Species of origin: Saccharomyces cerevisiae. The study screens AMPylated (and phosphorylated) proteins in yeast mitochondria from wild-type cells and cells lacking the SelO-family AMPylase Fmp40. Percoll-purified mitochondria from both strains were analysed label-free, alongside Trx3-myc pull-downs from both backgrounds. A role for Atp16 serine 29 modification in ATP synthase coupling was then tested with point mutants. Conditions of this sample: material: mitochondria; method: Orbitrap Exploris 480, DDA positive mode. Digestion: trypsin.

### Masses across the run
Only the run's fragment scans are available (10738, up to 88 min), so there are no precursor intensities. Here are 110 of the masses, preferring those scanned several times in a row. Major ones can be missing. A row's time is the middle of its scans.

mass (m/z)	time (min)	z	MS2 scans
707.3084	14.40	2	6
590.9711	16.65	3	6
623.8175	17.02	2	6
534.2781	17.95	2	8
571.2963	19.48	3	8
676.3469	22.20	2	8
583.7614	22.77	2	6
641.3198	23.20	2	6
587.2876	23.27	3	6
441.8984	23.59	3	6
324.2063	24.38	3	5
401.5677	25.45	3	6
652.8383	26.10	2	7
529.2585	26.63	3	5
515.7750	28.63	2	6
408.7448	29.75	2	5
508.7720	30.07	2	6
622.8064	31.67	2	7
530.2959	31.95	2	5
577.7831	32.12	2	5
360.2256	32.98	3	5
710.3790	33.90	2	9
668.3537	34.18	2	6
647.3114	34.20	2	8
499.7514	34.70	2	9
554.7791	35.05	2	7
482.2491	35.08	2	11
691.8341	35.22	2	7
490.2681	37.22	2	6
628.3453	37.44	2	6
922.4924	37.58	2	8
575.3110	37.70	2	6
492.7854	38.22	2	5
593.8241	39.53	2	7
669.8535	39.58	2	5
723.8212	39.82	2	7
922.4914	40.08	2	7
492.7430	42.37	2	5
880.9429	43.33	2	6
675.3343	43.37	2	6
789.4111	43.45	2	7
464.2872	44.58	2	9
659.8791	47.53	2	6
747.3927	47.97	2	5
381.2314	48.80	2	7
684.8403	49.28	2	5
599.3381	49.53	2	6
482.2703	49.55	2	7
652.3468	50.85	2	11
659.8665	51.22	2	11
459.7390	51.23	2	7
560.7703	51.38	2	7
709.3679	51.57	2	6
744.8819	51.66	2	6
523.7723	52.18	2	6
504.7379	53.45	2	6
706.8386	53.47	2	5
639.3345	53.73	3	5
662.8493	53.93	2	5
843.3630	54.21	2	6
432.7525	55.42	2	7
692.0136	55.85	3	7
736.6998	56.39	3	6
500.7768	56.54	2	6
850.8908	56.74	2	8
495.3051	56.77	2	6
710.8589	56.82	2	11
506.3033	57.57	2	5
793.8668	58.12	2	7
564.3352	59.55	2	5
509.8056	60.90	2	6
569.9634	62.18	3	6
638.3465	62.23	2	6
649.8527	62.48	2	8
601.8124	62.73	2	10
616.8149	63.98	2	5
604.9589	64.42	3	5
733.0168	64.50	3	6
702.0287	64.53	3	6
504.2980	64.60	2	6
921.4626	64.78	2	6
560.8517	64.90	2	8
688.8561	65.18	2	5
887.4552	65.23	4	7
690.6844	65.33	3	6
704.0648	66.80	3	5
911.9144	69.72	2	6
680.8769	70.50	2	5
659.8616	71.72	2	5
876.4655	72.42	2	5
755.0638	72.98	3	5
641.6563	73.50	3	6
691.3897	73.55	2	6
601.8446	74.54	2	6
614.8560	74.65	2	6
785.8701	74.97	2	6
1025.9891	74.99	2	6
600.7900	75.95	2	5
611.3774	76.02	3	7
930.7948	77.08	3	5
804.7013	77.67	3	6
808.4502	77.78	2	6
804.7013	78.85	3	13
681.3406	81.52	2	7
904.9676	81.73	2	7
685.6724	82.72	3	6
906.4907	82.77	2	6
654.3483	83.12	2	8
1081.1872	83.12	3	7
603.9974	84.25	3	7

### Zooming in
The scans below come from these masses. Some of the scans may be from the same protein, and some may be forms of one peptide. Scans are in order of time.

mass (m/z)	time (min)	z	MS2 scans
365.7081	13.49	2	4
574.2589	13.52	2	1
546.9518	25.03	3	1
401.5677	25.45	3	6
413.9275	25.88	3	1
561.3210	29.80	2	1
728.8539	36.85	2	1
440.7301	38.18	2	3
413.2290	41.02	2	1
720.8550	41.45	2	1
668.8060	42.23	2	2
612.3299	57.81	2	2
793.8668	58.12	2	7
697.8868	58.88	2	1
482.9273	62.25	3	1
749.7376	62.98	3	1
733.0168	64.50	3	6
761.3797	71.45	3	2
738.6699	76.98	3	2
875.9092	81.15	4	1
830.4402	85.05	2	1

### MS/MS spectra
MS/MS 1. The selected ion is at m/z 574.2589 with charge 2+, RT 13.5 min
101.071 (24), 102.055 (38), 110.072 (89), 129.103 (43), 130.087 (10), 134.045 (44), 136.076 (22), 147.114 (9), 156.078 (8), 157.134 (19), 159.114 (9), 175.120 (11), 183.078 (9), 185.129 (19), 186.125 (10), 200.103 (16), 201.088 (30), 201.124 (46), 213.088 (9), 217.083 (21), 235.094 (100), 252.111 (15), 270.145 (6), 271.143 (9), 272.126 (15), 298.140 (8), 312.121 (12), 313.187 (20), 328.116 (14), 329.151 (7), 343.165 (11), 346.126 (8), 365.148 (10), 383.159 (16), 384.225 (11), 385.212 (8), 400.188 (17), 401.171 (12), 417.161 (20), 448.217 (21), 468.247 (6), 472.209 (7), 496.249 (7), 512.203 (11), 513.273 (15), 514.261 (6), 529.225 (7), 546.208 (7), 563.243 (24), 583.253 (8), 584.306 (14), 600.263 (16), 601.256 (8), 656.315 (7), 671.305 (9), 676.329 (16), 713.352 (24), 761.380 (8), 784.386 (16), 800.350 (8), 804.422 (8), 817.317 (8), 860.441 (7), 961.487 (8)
Plausible peptides:
1) IAQAEAEAETD: 99%
Protein: Glycine--tRNA ligase 1, mitochondrial (GRS1, P38088)
Fragment annotation: 101.071 [immonium Q], 102.055 [immonium E], 134.045 [y1], 157.134 [a2], 185.129 [b2], 217.083 [y2-H2O], 235.094 [y2], 271.143 [int. AQA], 272.126 [int. AEA], 313.187 [b3], 346.126 [y3-H2O], 384.225 [b4], 401.171 [int. AEAE], 417.161 [y4-H2O], 513.273 [b5], 546.208 [y5-H2O], 584.306 [b6], 713.352 [b7], 784.386 [b8], 817.317 [y8-H2O]

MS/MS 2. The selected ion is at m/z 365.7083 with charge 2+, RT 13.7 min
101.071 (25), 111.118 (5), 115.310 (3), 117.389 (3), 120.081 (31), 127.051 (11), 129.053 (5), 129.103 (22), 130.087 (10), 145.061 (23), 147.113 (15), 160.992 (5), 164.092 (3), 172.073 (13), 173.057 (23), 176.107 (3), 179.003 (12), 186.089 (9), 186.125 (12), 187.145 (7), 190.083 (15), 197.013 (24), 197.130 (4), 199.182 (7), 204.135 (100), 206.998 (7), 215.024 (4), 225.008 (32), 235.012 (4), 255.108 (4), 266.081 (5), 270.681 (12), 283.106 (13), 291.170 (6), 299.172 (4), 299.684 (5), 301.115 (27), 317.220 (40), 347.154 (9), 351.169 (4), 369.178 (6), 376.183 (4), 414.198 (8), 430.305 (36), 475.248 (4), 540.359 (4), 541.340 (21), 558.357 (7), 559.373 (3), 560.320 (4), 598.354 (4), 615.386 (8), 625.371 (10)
Plausible peptides:
1) DGQLIGK: 99%
Protein: Thioredoxin-3, mitochondrial (TRX3, P25372) (or a close relative)
Fragment annotation: 101.071 [immonium Q], 129.103 [y1-H2O], 130.087 [y1-NH3], 145.061 [a2], 147.113 [y1], 173.057 [b2], 186.089 [int. GQ], 186.125 [y2-H2O], 204.135 [y2], 283.106 [b3-H2O], 299.172 [int. GQL], 299.684 [y6-NH3^2], 301.115 [b3], 317.220 [y3], 414.198 [b4], 430.305 [y4], 541.340 [y5-NH3], 558.357 [y5], 598.354 [y6-NH3], 615.386 [y6]

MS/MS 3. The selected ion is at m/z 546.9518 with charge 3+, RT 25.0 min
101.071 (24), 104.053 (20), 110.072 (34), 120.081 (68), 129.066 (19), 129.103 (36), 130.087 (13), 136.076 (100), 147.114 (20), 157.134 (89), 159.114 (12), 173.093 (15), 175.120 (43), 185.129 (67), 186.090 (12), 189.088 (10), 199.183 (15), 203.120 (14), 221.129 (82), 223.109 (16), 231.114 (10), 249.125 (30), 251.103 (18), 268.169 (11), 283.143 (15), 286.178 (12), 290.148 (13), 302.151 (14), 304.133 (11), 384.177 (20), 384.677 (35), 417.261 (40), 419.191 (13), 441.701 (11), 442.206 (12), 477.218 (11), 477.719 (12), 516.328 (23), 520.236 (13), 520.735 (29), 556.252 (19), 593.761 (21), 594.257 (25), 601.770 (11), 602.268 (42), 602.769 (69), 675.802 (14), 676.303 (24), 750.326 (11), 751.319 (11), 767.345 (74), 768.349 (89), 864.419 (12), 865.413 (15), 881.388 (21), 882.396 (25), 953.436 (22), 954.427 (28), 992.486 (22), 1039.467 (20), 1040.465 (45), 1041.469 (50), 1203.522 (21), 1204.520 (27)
Plausible peptides:
1) GAAGIHLEDQMVGGKR: 90%
Protein: Mitochondrial 2-methylisocitrate lyase ICL2 (ICL2, Q12031)
Fragment annotation: 101.071 [a2], 104.053 [immonium M], 110.072 [immonium H], 129.066 [b2], 175.120 [y1], 417.261 [y4], 516.328 [y5], 864.419 [b9], 992.486 [b10]
Apparently also in the isolation window: LATFYSANPNHEDR, charge 3, m/z 545.59; its peaks: 185.129 [b2], 286.178 [b3], 290.148 [y2], 419.191 [y3], 556.252 [y4], 767.345 [y6], 881.388 [y7], 1039.467 [y9]

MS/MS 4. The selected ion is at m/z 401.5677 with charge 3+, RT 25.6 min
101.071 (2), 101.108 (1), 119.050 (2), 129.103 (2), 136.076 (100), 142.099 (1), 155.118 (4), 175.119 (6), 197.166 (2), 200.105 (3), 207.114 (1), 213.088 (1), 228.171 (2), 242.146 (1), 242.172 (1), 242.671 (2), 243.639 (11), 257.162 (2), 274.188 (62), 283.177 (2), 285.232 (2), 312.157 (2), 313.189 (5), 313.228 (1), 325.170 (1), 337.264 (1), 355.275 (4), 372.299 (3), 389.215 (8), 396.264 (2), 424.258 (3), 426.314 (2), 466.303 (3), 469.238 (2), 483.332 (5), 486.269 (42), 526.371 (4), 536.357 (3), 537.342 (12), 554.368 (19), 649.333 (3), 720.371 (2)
Plausible peptides:
1) KLIQAYPDVR: 99%
Protein: Thioredoxin-3, mitochondrial (TRX3, P25372)
Fragment annotation: 101.071 [immonium Q], 101.108 [a1], 136.076 [immonium Y], 175.119 [y1], 200.105 [int. QA], 213.088 [int. PD], 242.172 [b4^2], 243.639 [y4^2], 257.162 [y2-NH3], 274.188 [y2], 312.157 [int. PDV], 313.189 [int. IQA], 325.170 [y5^2], 337.264 [b3-H2O], 355.275 [b3], 389.215 [y3], 466.303 [b4-NH3], 469.238 [y4-NH3], 483.332 [b4], 486.269 [y4], 526.371 [a5], 536.357 [b5-H2O], 537.342 [b5-NH3], 554.368 [b5], 649.333 [y5], 720.371 [y6]

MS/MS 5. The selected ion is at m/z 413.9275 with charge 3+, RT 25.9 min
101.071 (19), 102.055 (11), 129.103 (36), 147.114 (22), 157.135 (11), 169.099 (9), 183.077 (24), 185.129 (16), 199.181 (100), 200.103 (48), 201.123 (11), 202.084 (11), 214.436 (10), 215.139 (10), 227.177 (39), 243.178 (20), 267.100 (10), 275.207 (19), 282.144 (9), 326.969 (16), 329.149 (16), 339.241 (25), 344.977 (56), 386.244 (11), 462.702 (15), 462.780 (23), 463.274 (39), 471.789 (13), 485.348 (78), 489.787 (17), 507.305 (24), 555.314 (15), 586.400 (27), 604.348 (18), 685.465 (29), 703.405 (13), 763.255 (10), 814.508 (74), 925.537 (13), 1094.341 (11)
Plausible peptides:
1) LLAQEVTPLKK: 99%
Protein: Mitochondrial 2-methylisocitrate lyase ICL2 (ICL2, Q12031)
Fragment annotation: 101.071 [immonium Q], 102.055 [immonium E], 129.103 [y1-H2O], 147.114 [y1], 157.135 [int. LA-CO], 185.129 [int. LA], 199.181 [a2], 200.103 [int. AQ], 201.123 [int. VT], 227.177 [b2], 243.178 [y4^2], 275.207 [y2], 329.149 [int. AQE], 339.241 [int. PLK], 462.780 [y8-H2O^2], 463.274 [y8-NH3^2], 471.789 [y8^2], 485.348 [y4], 507.305 [y9^2], 555.314 [b5], 586.400 [y5], 685.465 [y6], 814.508 [y7], 925.537 [y8-NH3]

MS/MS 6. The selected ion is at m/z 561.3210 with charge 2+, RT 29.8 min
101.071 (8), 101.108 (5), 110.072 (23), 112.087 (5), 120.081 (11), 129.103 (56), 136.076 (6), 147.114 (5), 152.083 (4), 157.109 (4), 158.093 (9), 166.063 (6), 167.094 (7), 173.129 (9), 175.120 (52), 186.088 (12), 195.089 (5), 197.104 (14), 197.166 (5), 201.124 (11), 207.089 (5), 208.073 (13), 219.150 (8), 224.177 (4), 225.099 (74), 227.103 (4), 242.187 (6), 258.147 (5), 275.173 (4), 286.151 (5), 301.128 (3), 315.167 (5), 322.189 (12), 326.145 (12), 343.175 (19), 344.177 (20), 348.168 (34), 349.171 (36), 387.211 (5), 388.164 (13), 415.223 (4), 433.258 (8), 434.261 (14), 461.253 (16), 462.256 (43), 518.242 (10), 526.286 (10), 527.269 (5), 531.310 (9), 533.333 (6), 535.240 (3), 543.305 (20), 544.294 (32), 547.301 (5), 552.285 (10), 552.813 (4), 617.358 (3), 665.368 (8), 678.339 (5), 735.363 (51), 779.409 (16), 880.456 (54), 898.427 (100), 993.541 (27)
Plausible peptides:
1) KLTNLTEFR: 99%
Protein: Thioredoxin-3, mitochondrial (TRX3, P25372)
Fragment annotation: 101.108 [a1], 112.087 [immonium R-NH3], 120.081 [immonium F], 157.109 [y1-H2O], 158.093 [y1-NH3], 175.120 [y1], 224.177 [b2-H2O], 242.187 [b2], 322.189 [y2], 552.285 [y4], 552.813 [precursor-NH3^2], 665.368 [y5], 779.409 [y6], 880.456 [y7], 993.541 [y8]

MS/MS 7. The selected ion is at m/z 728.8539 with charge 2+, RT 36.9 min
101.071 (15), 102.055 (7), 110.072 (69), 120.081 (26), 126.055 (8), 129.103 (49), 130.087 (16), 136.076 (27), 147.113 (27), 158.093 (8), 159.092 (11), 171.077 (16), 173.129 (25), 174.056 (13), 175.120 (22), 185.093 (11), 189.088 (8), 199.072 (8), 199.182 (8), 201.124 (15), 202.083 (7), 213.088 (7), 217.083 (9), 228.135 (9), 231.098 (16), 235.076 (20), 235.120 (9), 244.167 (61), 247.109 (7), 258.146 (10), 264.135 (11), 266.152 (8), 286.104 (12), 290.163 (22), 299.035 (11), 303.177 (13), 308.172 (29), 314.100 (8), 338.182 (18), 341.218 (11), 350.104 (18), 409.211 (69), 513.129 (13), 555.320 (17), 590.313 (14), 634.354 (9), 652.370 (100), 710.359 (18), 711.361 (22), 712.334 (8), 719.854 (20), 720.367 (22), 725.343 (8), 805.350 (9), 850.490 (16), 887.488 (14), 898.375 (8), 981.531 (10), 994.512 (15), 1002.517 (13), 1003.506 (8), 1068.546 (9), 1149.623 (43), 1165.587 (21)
Plausible peptides:
1) M(+15.99)SDLDNLPPVDPK: 99%
Protein: Valine--tRNA ligase, mitochondrial (VAS1, P07806)
Fragment annotation: 129.103 [y1-H2O], 130.087 [y1-NH3], 147.113 [y1], 171.077 [b2-CH4SO], 235.076 [b2], 244.167 [y2], 286.104 [b3-CH4SO], 350.104 [b3], 409.211 [int. PPVD], 555.320 [y5], 634.354 [y6-H2O], 652.370 [y6], 719.854 [precursor-H2O^2], 805.350 [b7]

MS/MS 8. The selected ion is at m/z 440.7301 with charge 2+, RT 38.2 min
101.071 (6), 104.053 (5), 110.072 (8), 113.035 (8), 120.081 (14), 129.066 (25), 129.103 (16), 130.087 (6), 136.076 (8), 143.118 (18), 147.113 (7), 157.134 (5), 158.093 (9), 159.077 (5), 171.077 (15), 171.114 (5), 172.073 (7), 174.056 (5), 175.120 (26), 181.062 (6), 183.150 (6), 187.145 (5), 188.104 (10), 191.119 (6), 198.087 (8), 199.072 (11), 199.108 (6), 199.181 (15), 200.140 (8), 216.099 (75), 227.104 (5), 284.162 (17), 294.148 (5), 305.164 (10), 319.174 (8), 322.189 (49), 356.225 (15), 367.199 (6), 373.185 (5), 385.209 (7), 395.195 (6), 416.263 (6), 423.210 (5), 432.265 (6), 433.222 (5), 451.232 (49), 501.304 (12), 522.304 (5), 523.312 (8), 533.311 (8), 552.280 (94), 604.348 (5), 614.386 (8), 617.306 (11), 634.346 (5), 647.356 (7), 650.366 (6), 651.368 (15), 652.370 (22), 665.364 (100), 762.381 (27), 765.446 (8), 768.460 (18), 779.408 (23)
Against scan 6, the neutral mass is about 241.18 Da lighter. Recurring here: that scan's y1, y2, y4, y5 and y6.
Plausible peptides:
1) TNLTEFR: 99%
Protein: Thioredoxin-3, mitochondrial (TRX3, P25372)
Fragment annotation: 120.081 [immonium F], 158.093 [y1-NH3], 175.120 [y1], 188.104 [a2], 198.087 [b2-H2O], 199.072 [b2-NH3], 216.099 [b2], 305.164 [y2-NH3], 322.189 [y2], 433.222 [y3-H2O], 451.232 [y3], 552.280 [y4], 647.356 [y5-H2O], 665.364 [y5], 762.381 [y6-NH3], 779.408 [y6]

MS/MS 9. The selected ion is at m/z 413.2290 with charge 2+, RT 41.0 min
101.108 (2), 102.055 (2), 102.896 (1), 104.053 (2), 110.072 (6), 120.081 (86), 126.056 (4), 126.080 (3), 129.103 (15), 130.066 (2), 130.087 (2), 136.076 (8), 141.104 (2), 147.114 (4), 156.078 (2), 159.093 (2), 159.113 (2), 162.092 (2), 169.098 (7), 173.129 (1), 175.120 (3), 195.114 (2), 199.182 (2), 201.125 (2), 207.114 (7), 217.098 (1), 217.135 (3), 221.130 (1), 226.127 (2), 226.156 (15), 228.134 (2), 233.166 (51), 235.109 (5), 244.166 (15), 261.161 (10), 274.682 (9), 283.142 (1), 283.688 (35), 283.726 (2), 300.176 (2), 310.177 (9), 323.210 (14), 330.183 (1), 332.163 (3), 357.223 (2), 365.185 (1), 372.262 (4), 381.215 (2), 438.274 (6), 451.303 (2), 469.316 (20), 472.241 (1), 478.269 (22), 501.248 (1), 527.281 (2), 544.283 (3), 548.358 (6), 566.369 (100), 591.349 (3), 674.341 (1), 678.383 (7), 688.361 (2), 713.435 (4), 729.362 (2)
Plausible peptides:
1) FSIPAYK: 99%
Protein: Oxysterol-binding protein homolog 7 (OSH7, P38755)
Fragment annotation: 101.108 [immonium K], 120.081 [immonium F], 129.103 [y1-H2O], 130.087 [y1-NH3], 136.076 [immonium Y], 147.114 [y1], 207.114 [a2], 217.098 [b2-H2O], 235.109 [b2], 310.177 [y2], 330.183 [b3-H2O], 332.163 [int. PAY], 381.215 [y3], 478.269 [y4], 591.349 [y5], 678.383 [y6]

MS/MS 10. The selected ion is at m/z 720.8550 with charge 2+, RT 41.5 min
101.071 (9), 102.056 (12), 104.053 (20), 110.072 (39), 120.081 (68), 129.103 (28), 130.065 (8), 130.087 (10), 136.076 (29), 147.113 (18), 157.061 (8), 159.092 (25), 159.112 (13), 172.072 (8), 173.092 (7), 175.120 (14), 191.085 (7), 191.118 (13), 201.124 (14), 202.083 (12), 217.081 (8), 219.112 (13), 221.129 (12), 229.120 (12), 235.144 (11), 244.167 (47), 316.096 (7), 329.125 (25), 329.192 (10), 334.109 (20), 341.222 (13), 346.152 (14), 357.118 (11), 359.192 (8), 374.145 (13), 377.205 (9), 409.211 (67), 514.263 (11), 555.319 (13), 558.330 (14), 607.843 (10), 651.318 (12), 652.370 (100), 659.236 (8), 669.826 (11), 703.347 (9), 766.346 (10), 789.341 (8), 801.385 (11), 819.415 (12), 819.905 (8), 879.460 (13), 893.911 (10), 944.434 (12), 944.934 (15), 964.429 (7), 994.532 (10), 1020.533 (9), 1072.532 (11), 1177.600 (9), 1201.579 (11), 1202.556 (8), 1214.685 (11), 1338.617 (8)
Against scan 7, the neutral mass is about 16.00 Da lighter. Recurring here: that scan's y1, y2, y5 and y6. Shifted by that mass: scan 7's b3 to 334.109, b7 to 789.341.
Plausible peptides:
1) MSDLDNLPPVDPK: 99%
Protein: Valine--tRNA ligase, mitochondrial (VAS1, P07806)
Fragment annotation: 104.053 [immonium M], 129.103 [y1-H2O], 130.087 [y1-NH3], 147.113 [y1], 191.085 [a2], 244.167 [y2], 316.096 [b3-H2O], 334.109 [b3], 359.192 [y3], 409.211 [int. PPVD], 555.319 [y5], 652.370 [y6], 659.236 [b6-NH3], 789.341 [b7], 994.532 [y9]

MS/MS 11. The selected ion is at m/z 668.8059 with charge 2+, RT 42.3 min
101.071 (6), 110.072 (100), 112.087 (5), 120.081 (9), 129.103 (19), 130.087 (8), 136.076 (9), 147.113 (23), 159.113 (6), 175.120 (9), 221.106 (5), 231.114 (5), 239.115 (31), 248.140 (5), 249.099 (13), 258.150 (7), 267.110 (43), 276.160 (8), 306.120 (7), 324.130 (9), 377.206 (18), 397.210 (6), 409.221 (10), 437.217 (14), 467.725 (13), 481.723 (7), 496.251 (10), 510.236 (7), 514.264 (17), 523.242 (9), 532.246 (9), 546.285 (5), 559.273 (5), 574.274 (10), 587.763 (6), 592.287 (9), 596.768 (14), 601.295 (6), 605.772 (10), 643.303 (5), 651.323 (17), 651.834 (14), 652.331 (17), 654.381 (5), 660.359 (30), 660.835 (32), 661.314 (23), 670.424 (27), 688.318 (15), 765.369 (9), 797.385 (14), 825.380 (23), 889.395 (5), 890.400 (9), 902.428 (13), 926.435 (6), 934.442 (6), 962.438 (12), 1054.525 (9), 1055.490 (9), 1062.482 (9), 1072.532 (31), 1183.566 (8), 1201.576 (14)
Plausible peptides:
1) QFTASEFESYK: 90%
Protein: Mitochondrial 2-methylisocitrate lyase ICL2 (ICL2, Q12031)
Fragment annotation: 101.071 [a1], 120.081 [immonium F], 129.103 [y1-H2O], 130.087 [y1-NH3], 136.076 [immonium Y], 147.113 [y1], 248.140 [a2], 397.210 [y3], 889.395 [y7]

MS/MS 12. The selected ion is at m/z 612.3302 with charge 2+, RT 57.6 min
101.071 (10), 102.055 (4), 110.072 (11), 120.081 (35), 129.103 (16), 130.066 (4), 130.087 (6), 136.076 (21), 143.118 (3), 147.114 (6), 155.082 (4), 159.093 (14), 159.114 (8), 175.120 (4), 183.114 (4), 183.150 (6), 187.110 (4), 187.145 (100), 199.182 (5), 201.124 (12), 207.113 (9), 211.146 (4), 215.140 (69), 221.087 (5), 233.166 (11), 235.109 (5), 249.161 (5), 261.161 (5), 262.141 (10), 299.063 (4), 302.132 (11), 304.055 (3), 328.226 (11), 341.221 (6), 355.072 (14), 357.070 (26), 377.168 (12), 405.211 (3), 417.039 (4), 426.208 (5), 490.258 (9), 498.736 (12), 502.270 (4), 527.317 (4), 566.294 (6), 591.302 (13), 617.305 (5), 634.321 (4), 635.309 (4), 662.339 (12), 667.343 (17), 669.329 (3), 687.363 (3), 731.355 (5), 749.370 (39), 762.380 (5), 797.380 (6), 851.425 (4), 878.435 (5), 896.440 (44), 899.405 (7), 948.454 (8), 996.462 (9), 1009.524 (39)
Plausible peptides:
1) TLLFSATLDDK: 99%
Protein: ATP-dependent RNA helicase MSS116, mitochondrial (MSS116, P15424)
Fragment annotation: 120.081 [immonium F], 129.103 [y1-H2O], 130.087 [y1-NH3], 147.114 [y1], 187.145 [a2], 207.113 [int. FS-CO], 215.140 [b2], 233.166 [int. LF-CO], 235.109 [int. FS], 261.161 [int. LF], 262.141 [y2], 328.226 [b3], 377.168 [y3], 490.258 [y4], 591.302 [y5], 662.339 [y6], 731.355 [y7-H2O], 749.370 [y7], 878.435 [y8-H2O], 896.440 [y8], 1009.524 [y9]

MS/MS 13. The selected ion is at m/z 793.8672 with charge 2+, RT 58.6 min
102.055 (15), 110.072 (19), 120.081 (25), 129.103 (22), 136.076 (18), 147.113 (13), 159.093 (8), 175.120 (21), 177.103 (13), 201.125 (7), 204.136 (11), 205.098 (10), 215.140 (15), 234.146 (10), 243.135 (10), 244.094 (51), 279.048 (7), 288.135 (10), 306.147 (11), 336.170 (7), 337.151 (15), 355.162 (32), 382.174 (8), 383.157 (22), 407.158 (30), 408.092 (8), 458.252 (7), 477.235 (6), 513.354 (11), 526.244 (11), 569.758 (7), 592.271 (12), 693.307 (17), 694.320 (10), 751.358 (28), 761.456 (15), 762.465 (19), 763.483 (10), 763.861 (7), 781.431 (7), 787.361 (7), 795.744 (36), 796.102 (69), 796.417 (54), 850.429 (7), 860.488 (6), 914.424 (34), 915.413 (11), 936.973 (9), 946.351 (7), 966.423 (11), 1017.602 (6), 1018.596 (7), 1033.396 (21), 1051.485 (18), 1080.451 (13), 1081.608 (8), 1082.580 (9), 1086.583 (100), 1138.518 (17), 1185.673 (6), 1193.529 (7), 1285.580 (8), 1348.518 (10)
Plausible peptides:
1) EC(+45.99)EVTAM(+15.99)PTFVLGK: 90%
Protein: Thioredoxin-3, mitochondrial (TRX3, P25372)
Fragment annotation: 102.055 [a1], 120.081 [immonium F], 129.103 [y1-H2O], 147.113 [y1], 204.136 [y2], 279.048 [b2], 408.092 [b3], 761.456 [y7]

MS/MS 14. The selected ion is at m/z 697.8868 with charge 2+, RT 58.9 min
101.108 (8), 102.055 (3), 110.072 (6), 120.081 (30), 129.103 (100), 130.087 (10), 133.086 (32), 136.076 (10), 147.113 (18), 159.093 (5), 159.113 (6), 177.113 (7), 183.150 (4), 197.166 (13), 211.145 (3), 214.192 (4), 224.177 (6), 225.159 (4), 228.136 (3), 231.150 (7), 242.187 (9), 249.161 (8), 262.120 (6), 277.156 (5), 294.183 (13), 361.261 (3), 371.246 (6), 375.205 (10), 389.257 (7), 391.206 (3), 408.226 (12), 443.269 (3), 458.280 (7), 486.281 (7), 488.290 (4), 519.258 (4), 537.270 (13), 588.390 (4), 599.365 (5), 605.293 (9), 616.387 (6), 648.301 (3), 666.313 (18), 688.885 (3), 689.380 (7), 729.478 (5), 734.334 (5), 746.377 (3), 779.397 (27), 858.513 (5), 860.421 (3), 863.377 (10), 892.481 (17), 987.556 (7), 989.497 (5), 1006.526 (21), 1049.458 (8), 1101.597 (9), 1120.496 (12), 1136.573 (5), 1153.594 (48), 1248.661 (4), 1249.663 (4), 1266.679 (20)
Plausible peptides:
1) KLFNLLEENFK: 99%
Protein: Mitochondrial 2-methylisocitrate lyase ICL2 (ICL2, Q12031)
Fragment annotation: 101.108 [a1], 102.055 [immonium E], 120.081 [immonium F], 129.103 [y1-H2O], 130.087 [y1-NH3], 147.113 [y1], 214.192 [a2], 224.177 [b2-H2O], 225.159 [b2-NH3], 228.136 [int. NL], 242.187 [b2], 262.120 [int. FN], 277.156 [y2-NH3], 294.183 [y2], 361.261 [a3], 371.246 [b3-H2O], 375.205 [int. LFN], 389.257 [b3], 408.226 [y3], 488.290 [int. LFNL], 519.258 [y4-H2O], 537.270 [y4], 588.390 [a5], 616.387 [b5], 648.301 [y5-H2O], 666.313 [y5], 688.885 [precursor-H2O^2], 689.380 [precursor-NH3^2], 779.397 [y6], 858.513 [b7], 892.481 [y7], 987.556 [b8], 989.497 [y8-NH3], 1006.526 [y8], 1101.597 [b9], 1136.573 [y9-NH3], 1153.594 [y9], 1248.661 [b10], 1249.663 [y10-NH3], 1266.679 [y10]
Apparently also in the isolation window: LYAWEEPMMAR, charge 2, m/z 698.82; its peaks: 605.293 [y5], 734.334 [y6], 863.377 [y7], 1049.458 [y8], 1120.496 [y9]

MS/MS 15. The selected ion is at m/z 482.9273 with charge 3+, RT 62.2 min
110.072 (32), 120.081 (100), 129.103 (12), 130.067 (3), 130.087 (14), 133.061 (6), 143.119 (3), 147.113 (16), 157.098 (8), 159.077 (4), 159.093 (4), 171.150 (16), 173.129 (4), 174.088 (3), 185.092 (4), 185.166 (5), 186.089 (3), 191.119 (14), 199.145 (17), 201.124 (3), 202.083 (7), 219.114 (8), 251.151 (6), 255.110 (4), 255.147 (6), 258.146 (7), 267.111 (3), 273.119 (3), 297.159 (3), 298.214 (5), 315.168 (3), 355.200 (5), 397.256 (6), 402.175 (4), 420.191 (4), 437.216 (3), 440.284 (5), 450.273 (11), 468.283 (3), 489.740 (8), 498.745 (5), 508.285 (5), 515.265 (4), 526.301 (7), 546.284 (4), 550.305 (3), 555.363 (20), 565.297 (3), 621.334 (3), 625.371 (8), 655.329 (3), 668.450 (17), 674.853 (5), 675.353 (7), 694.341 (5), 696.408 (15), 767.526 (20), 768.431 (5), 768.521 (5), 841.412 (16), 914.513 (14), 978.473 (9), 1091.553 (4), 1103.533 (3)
Plausible peptides:
1) FANSIFAAVEHIK: 99%
Protein: ATP-dependent RNA helicase MSS116, mitochondrial (MSS116, P15424)
Fragment annotation: 110.072 [immonium H], 120.081 [immonium F], 129.103 [y1-H2O], 130.087 [y1-NH3], 147.113 [y1], 173.129 [int. SI-CO], 174.088 [int. NS-CO], 186.089 [int. AN], 191.119 [a2], 201.124 [int. SI], 202.083 [int. NS], 219.114 [b2], 251.151 [int. HI], 255.110 [int. ANS-H2O], 267.111 [int. EH], 273.119 [int. ANS], 297.159 [int. NSI-H2O], 315.168 [int. NSI], 397.256 [y3], 402.175 [b4-H2O], 420.191 [b4], 437.216 [int. AVEH], 508.285 [y4-H2O], 515.265 [b5-H2O], 526.301 [y4], 625.371 [y5], 696.408 [y6], 914.513 [y8]

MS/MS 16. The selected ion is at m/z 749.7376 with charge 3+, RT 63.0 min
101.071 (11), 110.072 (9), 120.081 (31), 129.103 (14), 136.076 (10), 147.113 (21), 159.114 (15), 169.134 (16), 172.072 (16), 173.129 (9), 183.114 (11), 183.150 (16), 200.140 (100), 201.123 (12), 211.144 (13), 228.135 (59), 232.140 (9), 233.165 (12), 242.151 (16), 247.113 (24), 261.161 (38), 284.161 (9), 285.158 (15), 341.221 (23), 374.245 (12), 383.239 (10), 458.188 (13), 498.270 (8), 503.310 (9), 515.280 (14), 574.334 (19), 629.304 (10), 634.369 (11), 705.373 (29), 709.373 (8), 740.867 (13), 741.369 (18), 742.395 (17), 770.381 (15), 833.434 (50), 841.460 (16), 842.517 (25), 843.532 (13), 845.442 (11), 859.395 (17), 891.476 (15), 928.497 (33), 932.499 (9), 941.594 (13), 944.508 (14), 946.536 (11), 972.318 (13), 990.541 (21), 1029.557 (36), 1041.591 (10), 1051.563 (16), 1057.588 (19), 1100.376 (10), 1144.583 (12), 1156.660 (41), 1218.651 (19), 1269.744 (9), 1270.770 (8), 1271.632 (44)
Plausible peptides:
1) NGTPLHTLGVIDPVQMSQLAR: 90%
Protein: Mitochondrial 2-methylisocitrate lyase ICL2 (ICL2, Q12031)
Fragment annotation: 101.071 [immonium Q], 110.072 [immonium H], 172.072 [b2], 515.280 [y9^2], 574.334 [y5], 705.373 [y6], 833.434 [y7], 891.476 [b9], 932.499 [y8], 990.541 [b10], 1029.557 [y9], 1144.583 [y10], 1218.651 [b12]

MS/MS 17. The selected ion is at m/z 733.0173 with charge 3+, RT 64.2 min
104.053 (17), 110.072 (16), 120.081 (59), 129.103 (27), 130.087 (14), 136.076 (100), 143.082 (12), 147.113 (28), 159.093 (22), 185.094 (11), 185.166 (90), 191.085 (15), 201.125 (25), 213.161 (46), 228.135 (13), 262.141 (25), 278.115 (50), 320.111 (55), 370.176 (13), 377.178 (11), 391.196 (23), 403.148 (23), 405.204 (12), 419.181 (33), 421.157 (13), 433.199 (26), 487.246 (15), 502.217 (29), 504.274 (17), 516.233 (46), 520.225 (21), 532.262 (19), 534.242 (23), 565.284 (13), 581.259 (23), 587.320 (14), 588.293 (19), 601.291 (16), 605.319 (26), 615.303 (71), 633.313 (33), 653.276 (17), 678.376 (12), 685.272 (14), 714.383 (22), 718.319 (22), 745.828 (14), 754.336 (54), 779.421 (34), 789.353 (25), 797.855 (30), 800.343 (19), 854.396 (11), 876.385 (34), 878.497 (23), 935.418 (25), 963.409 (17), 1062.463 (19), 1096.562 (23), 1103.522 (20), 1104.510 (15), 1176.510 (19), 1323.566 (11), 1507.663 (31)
Plausible peptides:
1) LVYNLSPSFNWSAHGFDDK: 99%
Protein: Mitochondrial 2-methylisocitrate lyase ICL2 (ICL2, Q12031)
Fragment annotation: 110.072 [immonium H], 120.081 [immonium F], 129.103 [y1-H2O], 130.087 [y1-NH3], 136.076 [immonium Y], 147.113 [y1], 159.093 [immonium W], 185.094 [int. SP], 185.166 [a2], 201.125 [int. LS], 213.161 [b2], 228.135 [int. NL], 262.141 [y2], 278.115 [int. YN], 391.196 [int. YNL], 581.259 [y5], 718.319 [y6], 745.828 [y13-NH3^2], 754.336 [y13^2], 789.353 [y7], 797.855 [y14^2], 854.396 [y15^2], 876.385 [y8], 1062.463 [y9], 1176.510 [y10], 1323.566 [y11], 1507.663 [y13]

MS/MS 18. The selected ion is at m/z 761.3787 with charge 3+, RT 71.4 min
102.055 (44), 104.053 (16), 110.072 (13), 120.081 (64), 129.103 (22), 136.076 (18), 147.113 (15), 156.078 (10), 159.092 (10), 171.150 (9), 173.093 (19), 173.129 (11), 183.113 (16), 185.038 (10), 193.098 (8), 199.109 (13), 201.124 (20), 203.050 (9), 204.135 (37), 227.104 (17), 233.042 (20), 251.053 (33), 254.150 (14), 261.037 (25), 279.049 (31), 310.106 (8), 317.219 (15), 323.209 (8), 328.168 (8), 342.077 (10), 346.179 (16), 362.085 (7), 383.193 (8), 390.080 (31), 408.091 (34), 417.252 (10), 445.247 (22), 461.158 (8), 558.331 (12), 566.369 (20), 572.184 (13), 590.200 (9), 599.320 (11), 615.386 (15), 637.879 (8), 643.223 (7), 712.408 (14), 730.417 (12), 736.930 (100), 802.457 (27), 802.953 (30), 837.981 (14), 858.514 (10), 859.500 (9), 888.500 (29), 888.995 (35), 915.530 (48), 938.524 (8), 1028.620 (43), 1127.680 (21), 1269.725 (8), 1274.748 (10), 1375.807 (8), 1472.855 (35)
Against scan 2, this peptide measures about 1551.71 Da heavier. Recurring here: scan 2's y1, y2, y3 and y6.
Plausible peptides:
1) EC(+45.99)EVTAMPTFVLGKDGQLIGK: 99%
Protein: Thioredoxin-3, mitochondrial (TRX3, P25372)
Fragment annotation: 102.055 [a1], 104.053 [immonium M], 120.081 [immonium F], 129.103 [y1-H2O], 147.113 [y1], 173.093 [int. TA], 173.129 [int. VT-CO], 183.113 [int. VT-H2O], 199.109 [int. PT], 201.124 [int. VT], 204.135 [y2], 251.053 [a2], 261.037 [b2-H2O], 279.049 [b2], 317.219 [y3], 328.168 [int. PTF-H2O], 346.179 [int. PTF], 390.080 [b3-H2O], 408.091 [b3], 417.252 [int. FVLG], 445.247 [int. PTFV], 558.331 [int. PTFVL], 590.200 [b5-H2O], 615.386 [y6], 637.879 [y12^2], 712.408 [y7-H2O], 730.417 [y7], 736.930 [y14^2], 802.457 [y15^2], 802.953 [y15^2+i], 837.981 [y16^2], 858.514 [y8], 888.500 [y17^2], 888.995 [y17^2+i], 915.530 [y9], 1028.620 [y10], 1127.680 [y11], 1274.748 [y12], 1375.807 [y13], 1472.855 [y14]

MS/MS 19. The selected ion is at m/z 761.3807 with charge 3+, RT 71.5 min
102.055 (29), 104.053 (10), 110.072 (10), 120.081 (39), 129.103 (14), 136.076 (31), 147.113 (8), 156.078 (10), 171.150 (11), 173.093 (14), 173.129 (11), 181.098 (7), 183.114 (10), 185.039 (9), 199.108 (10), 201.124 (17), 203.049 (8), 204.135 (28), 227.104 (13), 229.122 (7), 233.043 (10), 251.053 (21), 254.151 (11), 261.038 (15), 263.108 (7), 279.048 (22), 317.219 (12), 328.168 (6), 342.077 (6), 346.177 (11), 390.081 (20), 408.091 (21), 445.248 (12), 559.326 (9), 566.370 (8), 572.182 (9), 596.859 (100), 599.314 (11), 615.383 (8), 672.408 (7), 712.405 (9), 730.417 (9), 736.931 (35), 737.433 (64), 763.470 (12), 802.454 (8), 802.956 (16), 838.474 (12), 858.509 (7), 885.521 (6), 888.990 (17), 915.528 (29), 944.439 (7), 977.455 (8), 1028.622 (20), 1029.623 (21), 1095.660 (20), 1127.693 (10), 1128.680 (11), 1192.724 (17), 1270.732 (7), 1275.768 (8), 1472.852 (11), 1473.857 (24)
The same precursor as scan 18 and at about the same time. Recurring here: scan 18's y7, y8, y9, y10, y11, y14, y14^2 and y15^2.
Plausible peptides:
1) EC(+45.99)EVTAMPTFVLGKDGQLIGK: 99%
Protein: Thioredoxin-3, mitochondrial (TRX3, P25372)
Fragment annotation: 102.055 [a1], 104.053 [immonium M], 120.081 [immonium F], 129.103 [y1-H2O], 147.113 [y1], 204.135 [y2], 251.053 [a2], 261.038 [b2-H2O], 279.048 [b2], 317.219 [y3], 328.168 [int. PTF-H2O], 346.177 [int. PTF], 390.081 [b3-H2O], 408.091 [b3], 445.248 [int. PTFV], 615.383 [y6], 712.405 [y7-H2O], 730.417 [y7], 736.931 [y14^2], 802.454 [y15^2], 858.509 [y8], 915.528 [y9], 1028.622 [y10], 1029.623 [y10+i], 1127.693 [y11], 1472.852 [y14]

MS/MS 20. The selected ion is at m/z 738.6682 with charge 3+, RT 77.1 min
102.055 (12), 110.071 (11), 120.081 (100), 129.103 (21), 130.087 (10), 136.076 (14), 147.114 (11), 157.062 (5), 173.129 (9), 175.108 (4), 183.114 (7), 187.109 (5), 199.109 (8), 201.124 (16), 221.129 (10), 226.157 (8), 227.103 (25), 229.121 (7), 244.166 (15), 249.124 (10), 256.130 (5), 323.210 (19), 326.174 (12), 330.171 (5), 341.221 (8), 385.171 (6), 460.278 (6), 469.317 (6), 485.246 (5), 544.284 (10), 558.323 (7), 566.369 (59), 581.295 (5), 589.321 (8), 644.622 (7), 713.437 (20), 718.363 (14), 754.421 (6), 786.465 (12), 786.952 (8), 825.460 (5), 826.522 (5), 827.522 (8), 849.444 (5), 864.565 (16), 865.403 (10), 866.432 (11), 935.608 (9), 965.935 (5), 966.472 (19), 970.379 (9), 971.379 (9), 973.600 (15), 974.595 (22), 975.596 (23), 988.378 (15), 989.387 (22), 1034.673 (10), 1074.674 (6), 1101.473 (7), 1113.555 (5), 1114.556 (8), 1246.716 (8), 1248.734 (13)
Plausible peptides:
1) EWYHENELFTFEEALEK: 90%
Protein: Mitochondrial 2-methylisocitrate lyase ICL2 (ICL2, Q12031)
Fragment annotation: 102.055 [a1], 110.071 [immonium H], 120.081 [immonium F], 129.103 [y1-H2O], 130.087 [y1-NH3], 136.076 [immonium Y], 147.114 [y1], 460.278 [y4], 589.321 [y5], 718.363 [y6], 966.472 [y8], 970.379 [b7-H2O], 971.379 [b7-H2O+i], 988.378 [b7], 1101.473 [b8], 1113.555 [y9]

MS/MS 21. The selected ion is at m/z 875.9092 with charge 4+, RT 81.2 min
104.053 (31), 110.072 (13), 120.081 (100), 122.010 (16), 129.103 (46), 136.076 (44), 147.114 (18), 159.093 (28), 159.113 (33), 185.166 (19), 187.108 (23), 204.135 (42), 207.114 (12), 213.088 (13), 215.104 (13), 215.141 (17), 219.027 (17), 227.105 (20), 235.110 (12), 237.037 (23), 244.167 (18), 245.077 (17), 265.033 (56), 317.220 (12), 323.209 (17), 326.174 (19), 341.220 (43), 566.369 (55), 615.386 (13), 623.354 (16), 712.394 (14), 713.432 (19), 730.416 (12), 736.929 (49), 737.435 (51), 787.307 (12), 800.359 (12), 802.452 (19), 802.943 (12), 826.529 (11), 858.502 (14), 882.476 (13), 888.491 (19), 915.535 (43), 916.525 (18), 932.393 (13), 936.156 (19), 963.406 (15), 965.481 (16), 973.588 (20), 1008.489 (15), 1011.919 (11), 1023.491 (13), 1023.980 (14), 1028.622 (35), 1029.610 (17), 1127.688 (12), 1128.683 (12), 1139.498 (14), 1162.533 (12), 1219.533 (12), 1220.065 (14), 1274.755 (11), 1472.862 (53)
Against scan 19, this peptide measures about 1218.49 Da heavier. The peaks in common include that scan's y7, y8, y9, y10, y11, y14, y14^2 and y15^2.
Plausible peptides:
1) C(+45.99)DVDESPDIAKEC(+45.99)EVTAMPTFVLGKDGQLIGK: 90%
Protein: Thioredoxin-3, mitochondrial (TRX3, P25372)
Fragment annotation: 104.053 [immonium M], 120.081 [immonium F], 122.010 [a1], 129.103 [y1-H2O], 147.114 [y1], 159.113 [y3^2], 187.108 [y2-NH3], 204.135 [y2], 213.088 [int. PD], 215.104 [int. DV], 237.037 [a2], 245.077 [int. DE], 265.033 [b2], 317.220 [y3], 326.174 [int. PDI], 615.386 [y6], 712.394 [y7-H2O], 730.416 [y7], 736.929 [y14^2], 737.435 [y14^2+i], 802.452 [y15^2], 858.502 [y8], 888.491 [y17^2], 915.535 [y9], 936.156 [y26^3], 1028.622 [y10], 1127.688 [y11], 1128.683 [y11+i], 1274.755 [y12], 1472.862 [y14]

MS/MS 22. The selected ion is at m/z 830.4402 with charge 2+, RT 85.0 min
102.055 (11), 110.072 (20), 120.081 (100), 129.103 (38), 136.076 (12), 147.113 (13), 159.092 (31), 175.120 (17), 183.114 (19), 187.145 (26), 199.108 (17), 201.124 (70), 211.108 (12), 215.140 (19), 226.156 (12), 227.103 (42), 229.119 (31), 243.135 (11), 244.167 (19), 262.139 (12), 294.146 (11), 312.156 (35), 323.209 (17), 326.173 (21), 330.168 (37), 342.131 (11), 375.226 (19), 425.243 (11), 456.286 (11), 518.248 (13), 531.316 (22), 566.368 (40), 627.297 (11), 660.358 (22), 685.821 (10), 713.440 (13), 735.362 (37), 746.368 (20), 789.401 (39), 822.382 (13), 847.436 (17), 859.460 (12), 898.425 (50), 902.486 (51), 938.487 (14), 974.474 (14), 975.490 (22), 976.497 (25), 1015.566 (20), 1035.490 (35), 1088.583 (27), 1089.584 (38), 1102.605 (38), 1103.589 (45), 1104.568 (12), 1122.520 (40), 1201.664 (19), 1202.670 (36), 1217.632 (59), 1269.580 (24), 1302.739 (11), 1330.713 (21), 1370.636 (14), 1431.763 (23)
Plausible peptides:
1) EVTLDSLLEEGVLDK: 99%
Protein: ATP-dependent RNA helicase MSS116, mitochondrial (MSS116, P15424)
Fragment annotation: 102.055 [a1], 129.103 [y1-H2O], 147.113 [y1], 201.124 [a2], 211.108 [b2-H2O], 229.119 [b2], 262.139 [y2], 312.156 [b3-H2O], 330.168 [b3], 375.226 [y3], 425.243 [b4-H2O], 456.286 [y4-H2O], 531.316 [y5], 627.297 [b6-H2O], 660.358 [y6], 789.401 [y7], 902.486 [y8], 1015.566 [y9], 1102.605 [y10], 1217.632 [y11], 1330.713 [y12], 1431.763 [y13]

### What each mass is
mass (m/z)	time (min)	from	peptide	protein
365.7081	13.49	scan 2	DGQLIGK	TRX3 (or a close relative)
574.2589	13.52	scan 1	IAQAEAEAETD	GRS1
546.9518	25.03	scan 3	GAAGIHLEDQMVGGKR	ICL2
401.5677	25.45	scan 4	KLIQAYPDVR	TRX3
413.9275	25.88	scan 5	LLAQEVTPLKK	ICL2
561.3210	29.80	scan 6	KLTNLTEFR	TRX3
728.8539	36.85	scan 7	M(+15.99)SDLDNLPPVDPK	VAS1
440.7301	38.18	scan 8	TNLTEFR	TRX3
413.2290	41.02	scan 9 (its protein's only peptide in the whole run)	FSIPAYK	OSH7 (rests on one peptide)
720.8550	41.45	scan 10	MSDLDNLPPVDPK	VAS1
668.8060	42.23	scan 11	QFTASEFESYK	ICL2
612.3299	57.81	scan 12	TLLFSATLDDK	MSS116
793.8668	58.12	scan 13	EC(+45.99)EVTAM(+15.99)PTFVLGK	TRX3
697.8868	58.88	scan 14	KLFNLLEENFK	ICL2
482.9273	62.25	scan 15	FANSIFAAVEHIK	MSS116
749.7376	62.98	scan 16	NGTPLHTLGVIDPVQMSQLAR	ICL2
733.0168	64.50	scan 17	LVYNLSPSFNWSAHGFDDK	ICL2
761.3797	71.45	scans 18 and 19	EC(+45.99)EVTAMPTFVLGKDGQLIGK	TRX3
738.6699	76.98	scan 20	EWYHENELFTFEEALEK	ICL2
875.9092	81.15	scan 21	C(+45.99)DVDESPDIAKEC(+45.99)EVTAMPTFVLGKDGQLIGK	TRX3
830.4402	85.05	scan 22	EVTLDSLLEEGVLDK	MSS116

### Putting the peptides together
- Scans 2, 4, 6, 8, 13, 18, 19 and 21: 7 peptides of Thioredoxin-3, mitochondrial (TRX3, P25372). These scans cover residues 29-37, 67-76 and 80-111 of its 127 residues. 1 of the peptides could also come from a close relative.
- Scans 3, 5, 11, 14, 16, 17 and 20: 7 peptides of Mitochondrial 2-methylisocitrate lyase ICL2 (ICL2, Q12031). These scans cover residues 93-124, 222-237, 330-357, 380-390 and 456-474 of its 575 residues.
- Scans 12, 15 and 22: 3 peptides of ATP-dependent RNA helicase MSS116, mitochondrial (MSS116, P15424). These scans cover residues 101-115, 301-311 and 352-364 of its 664 residues.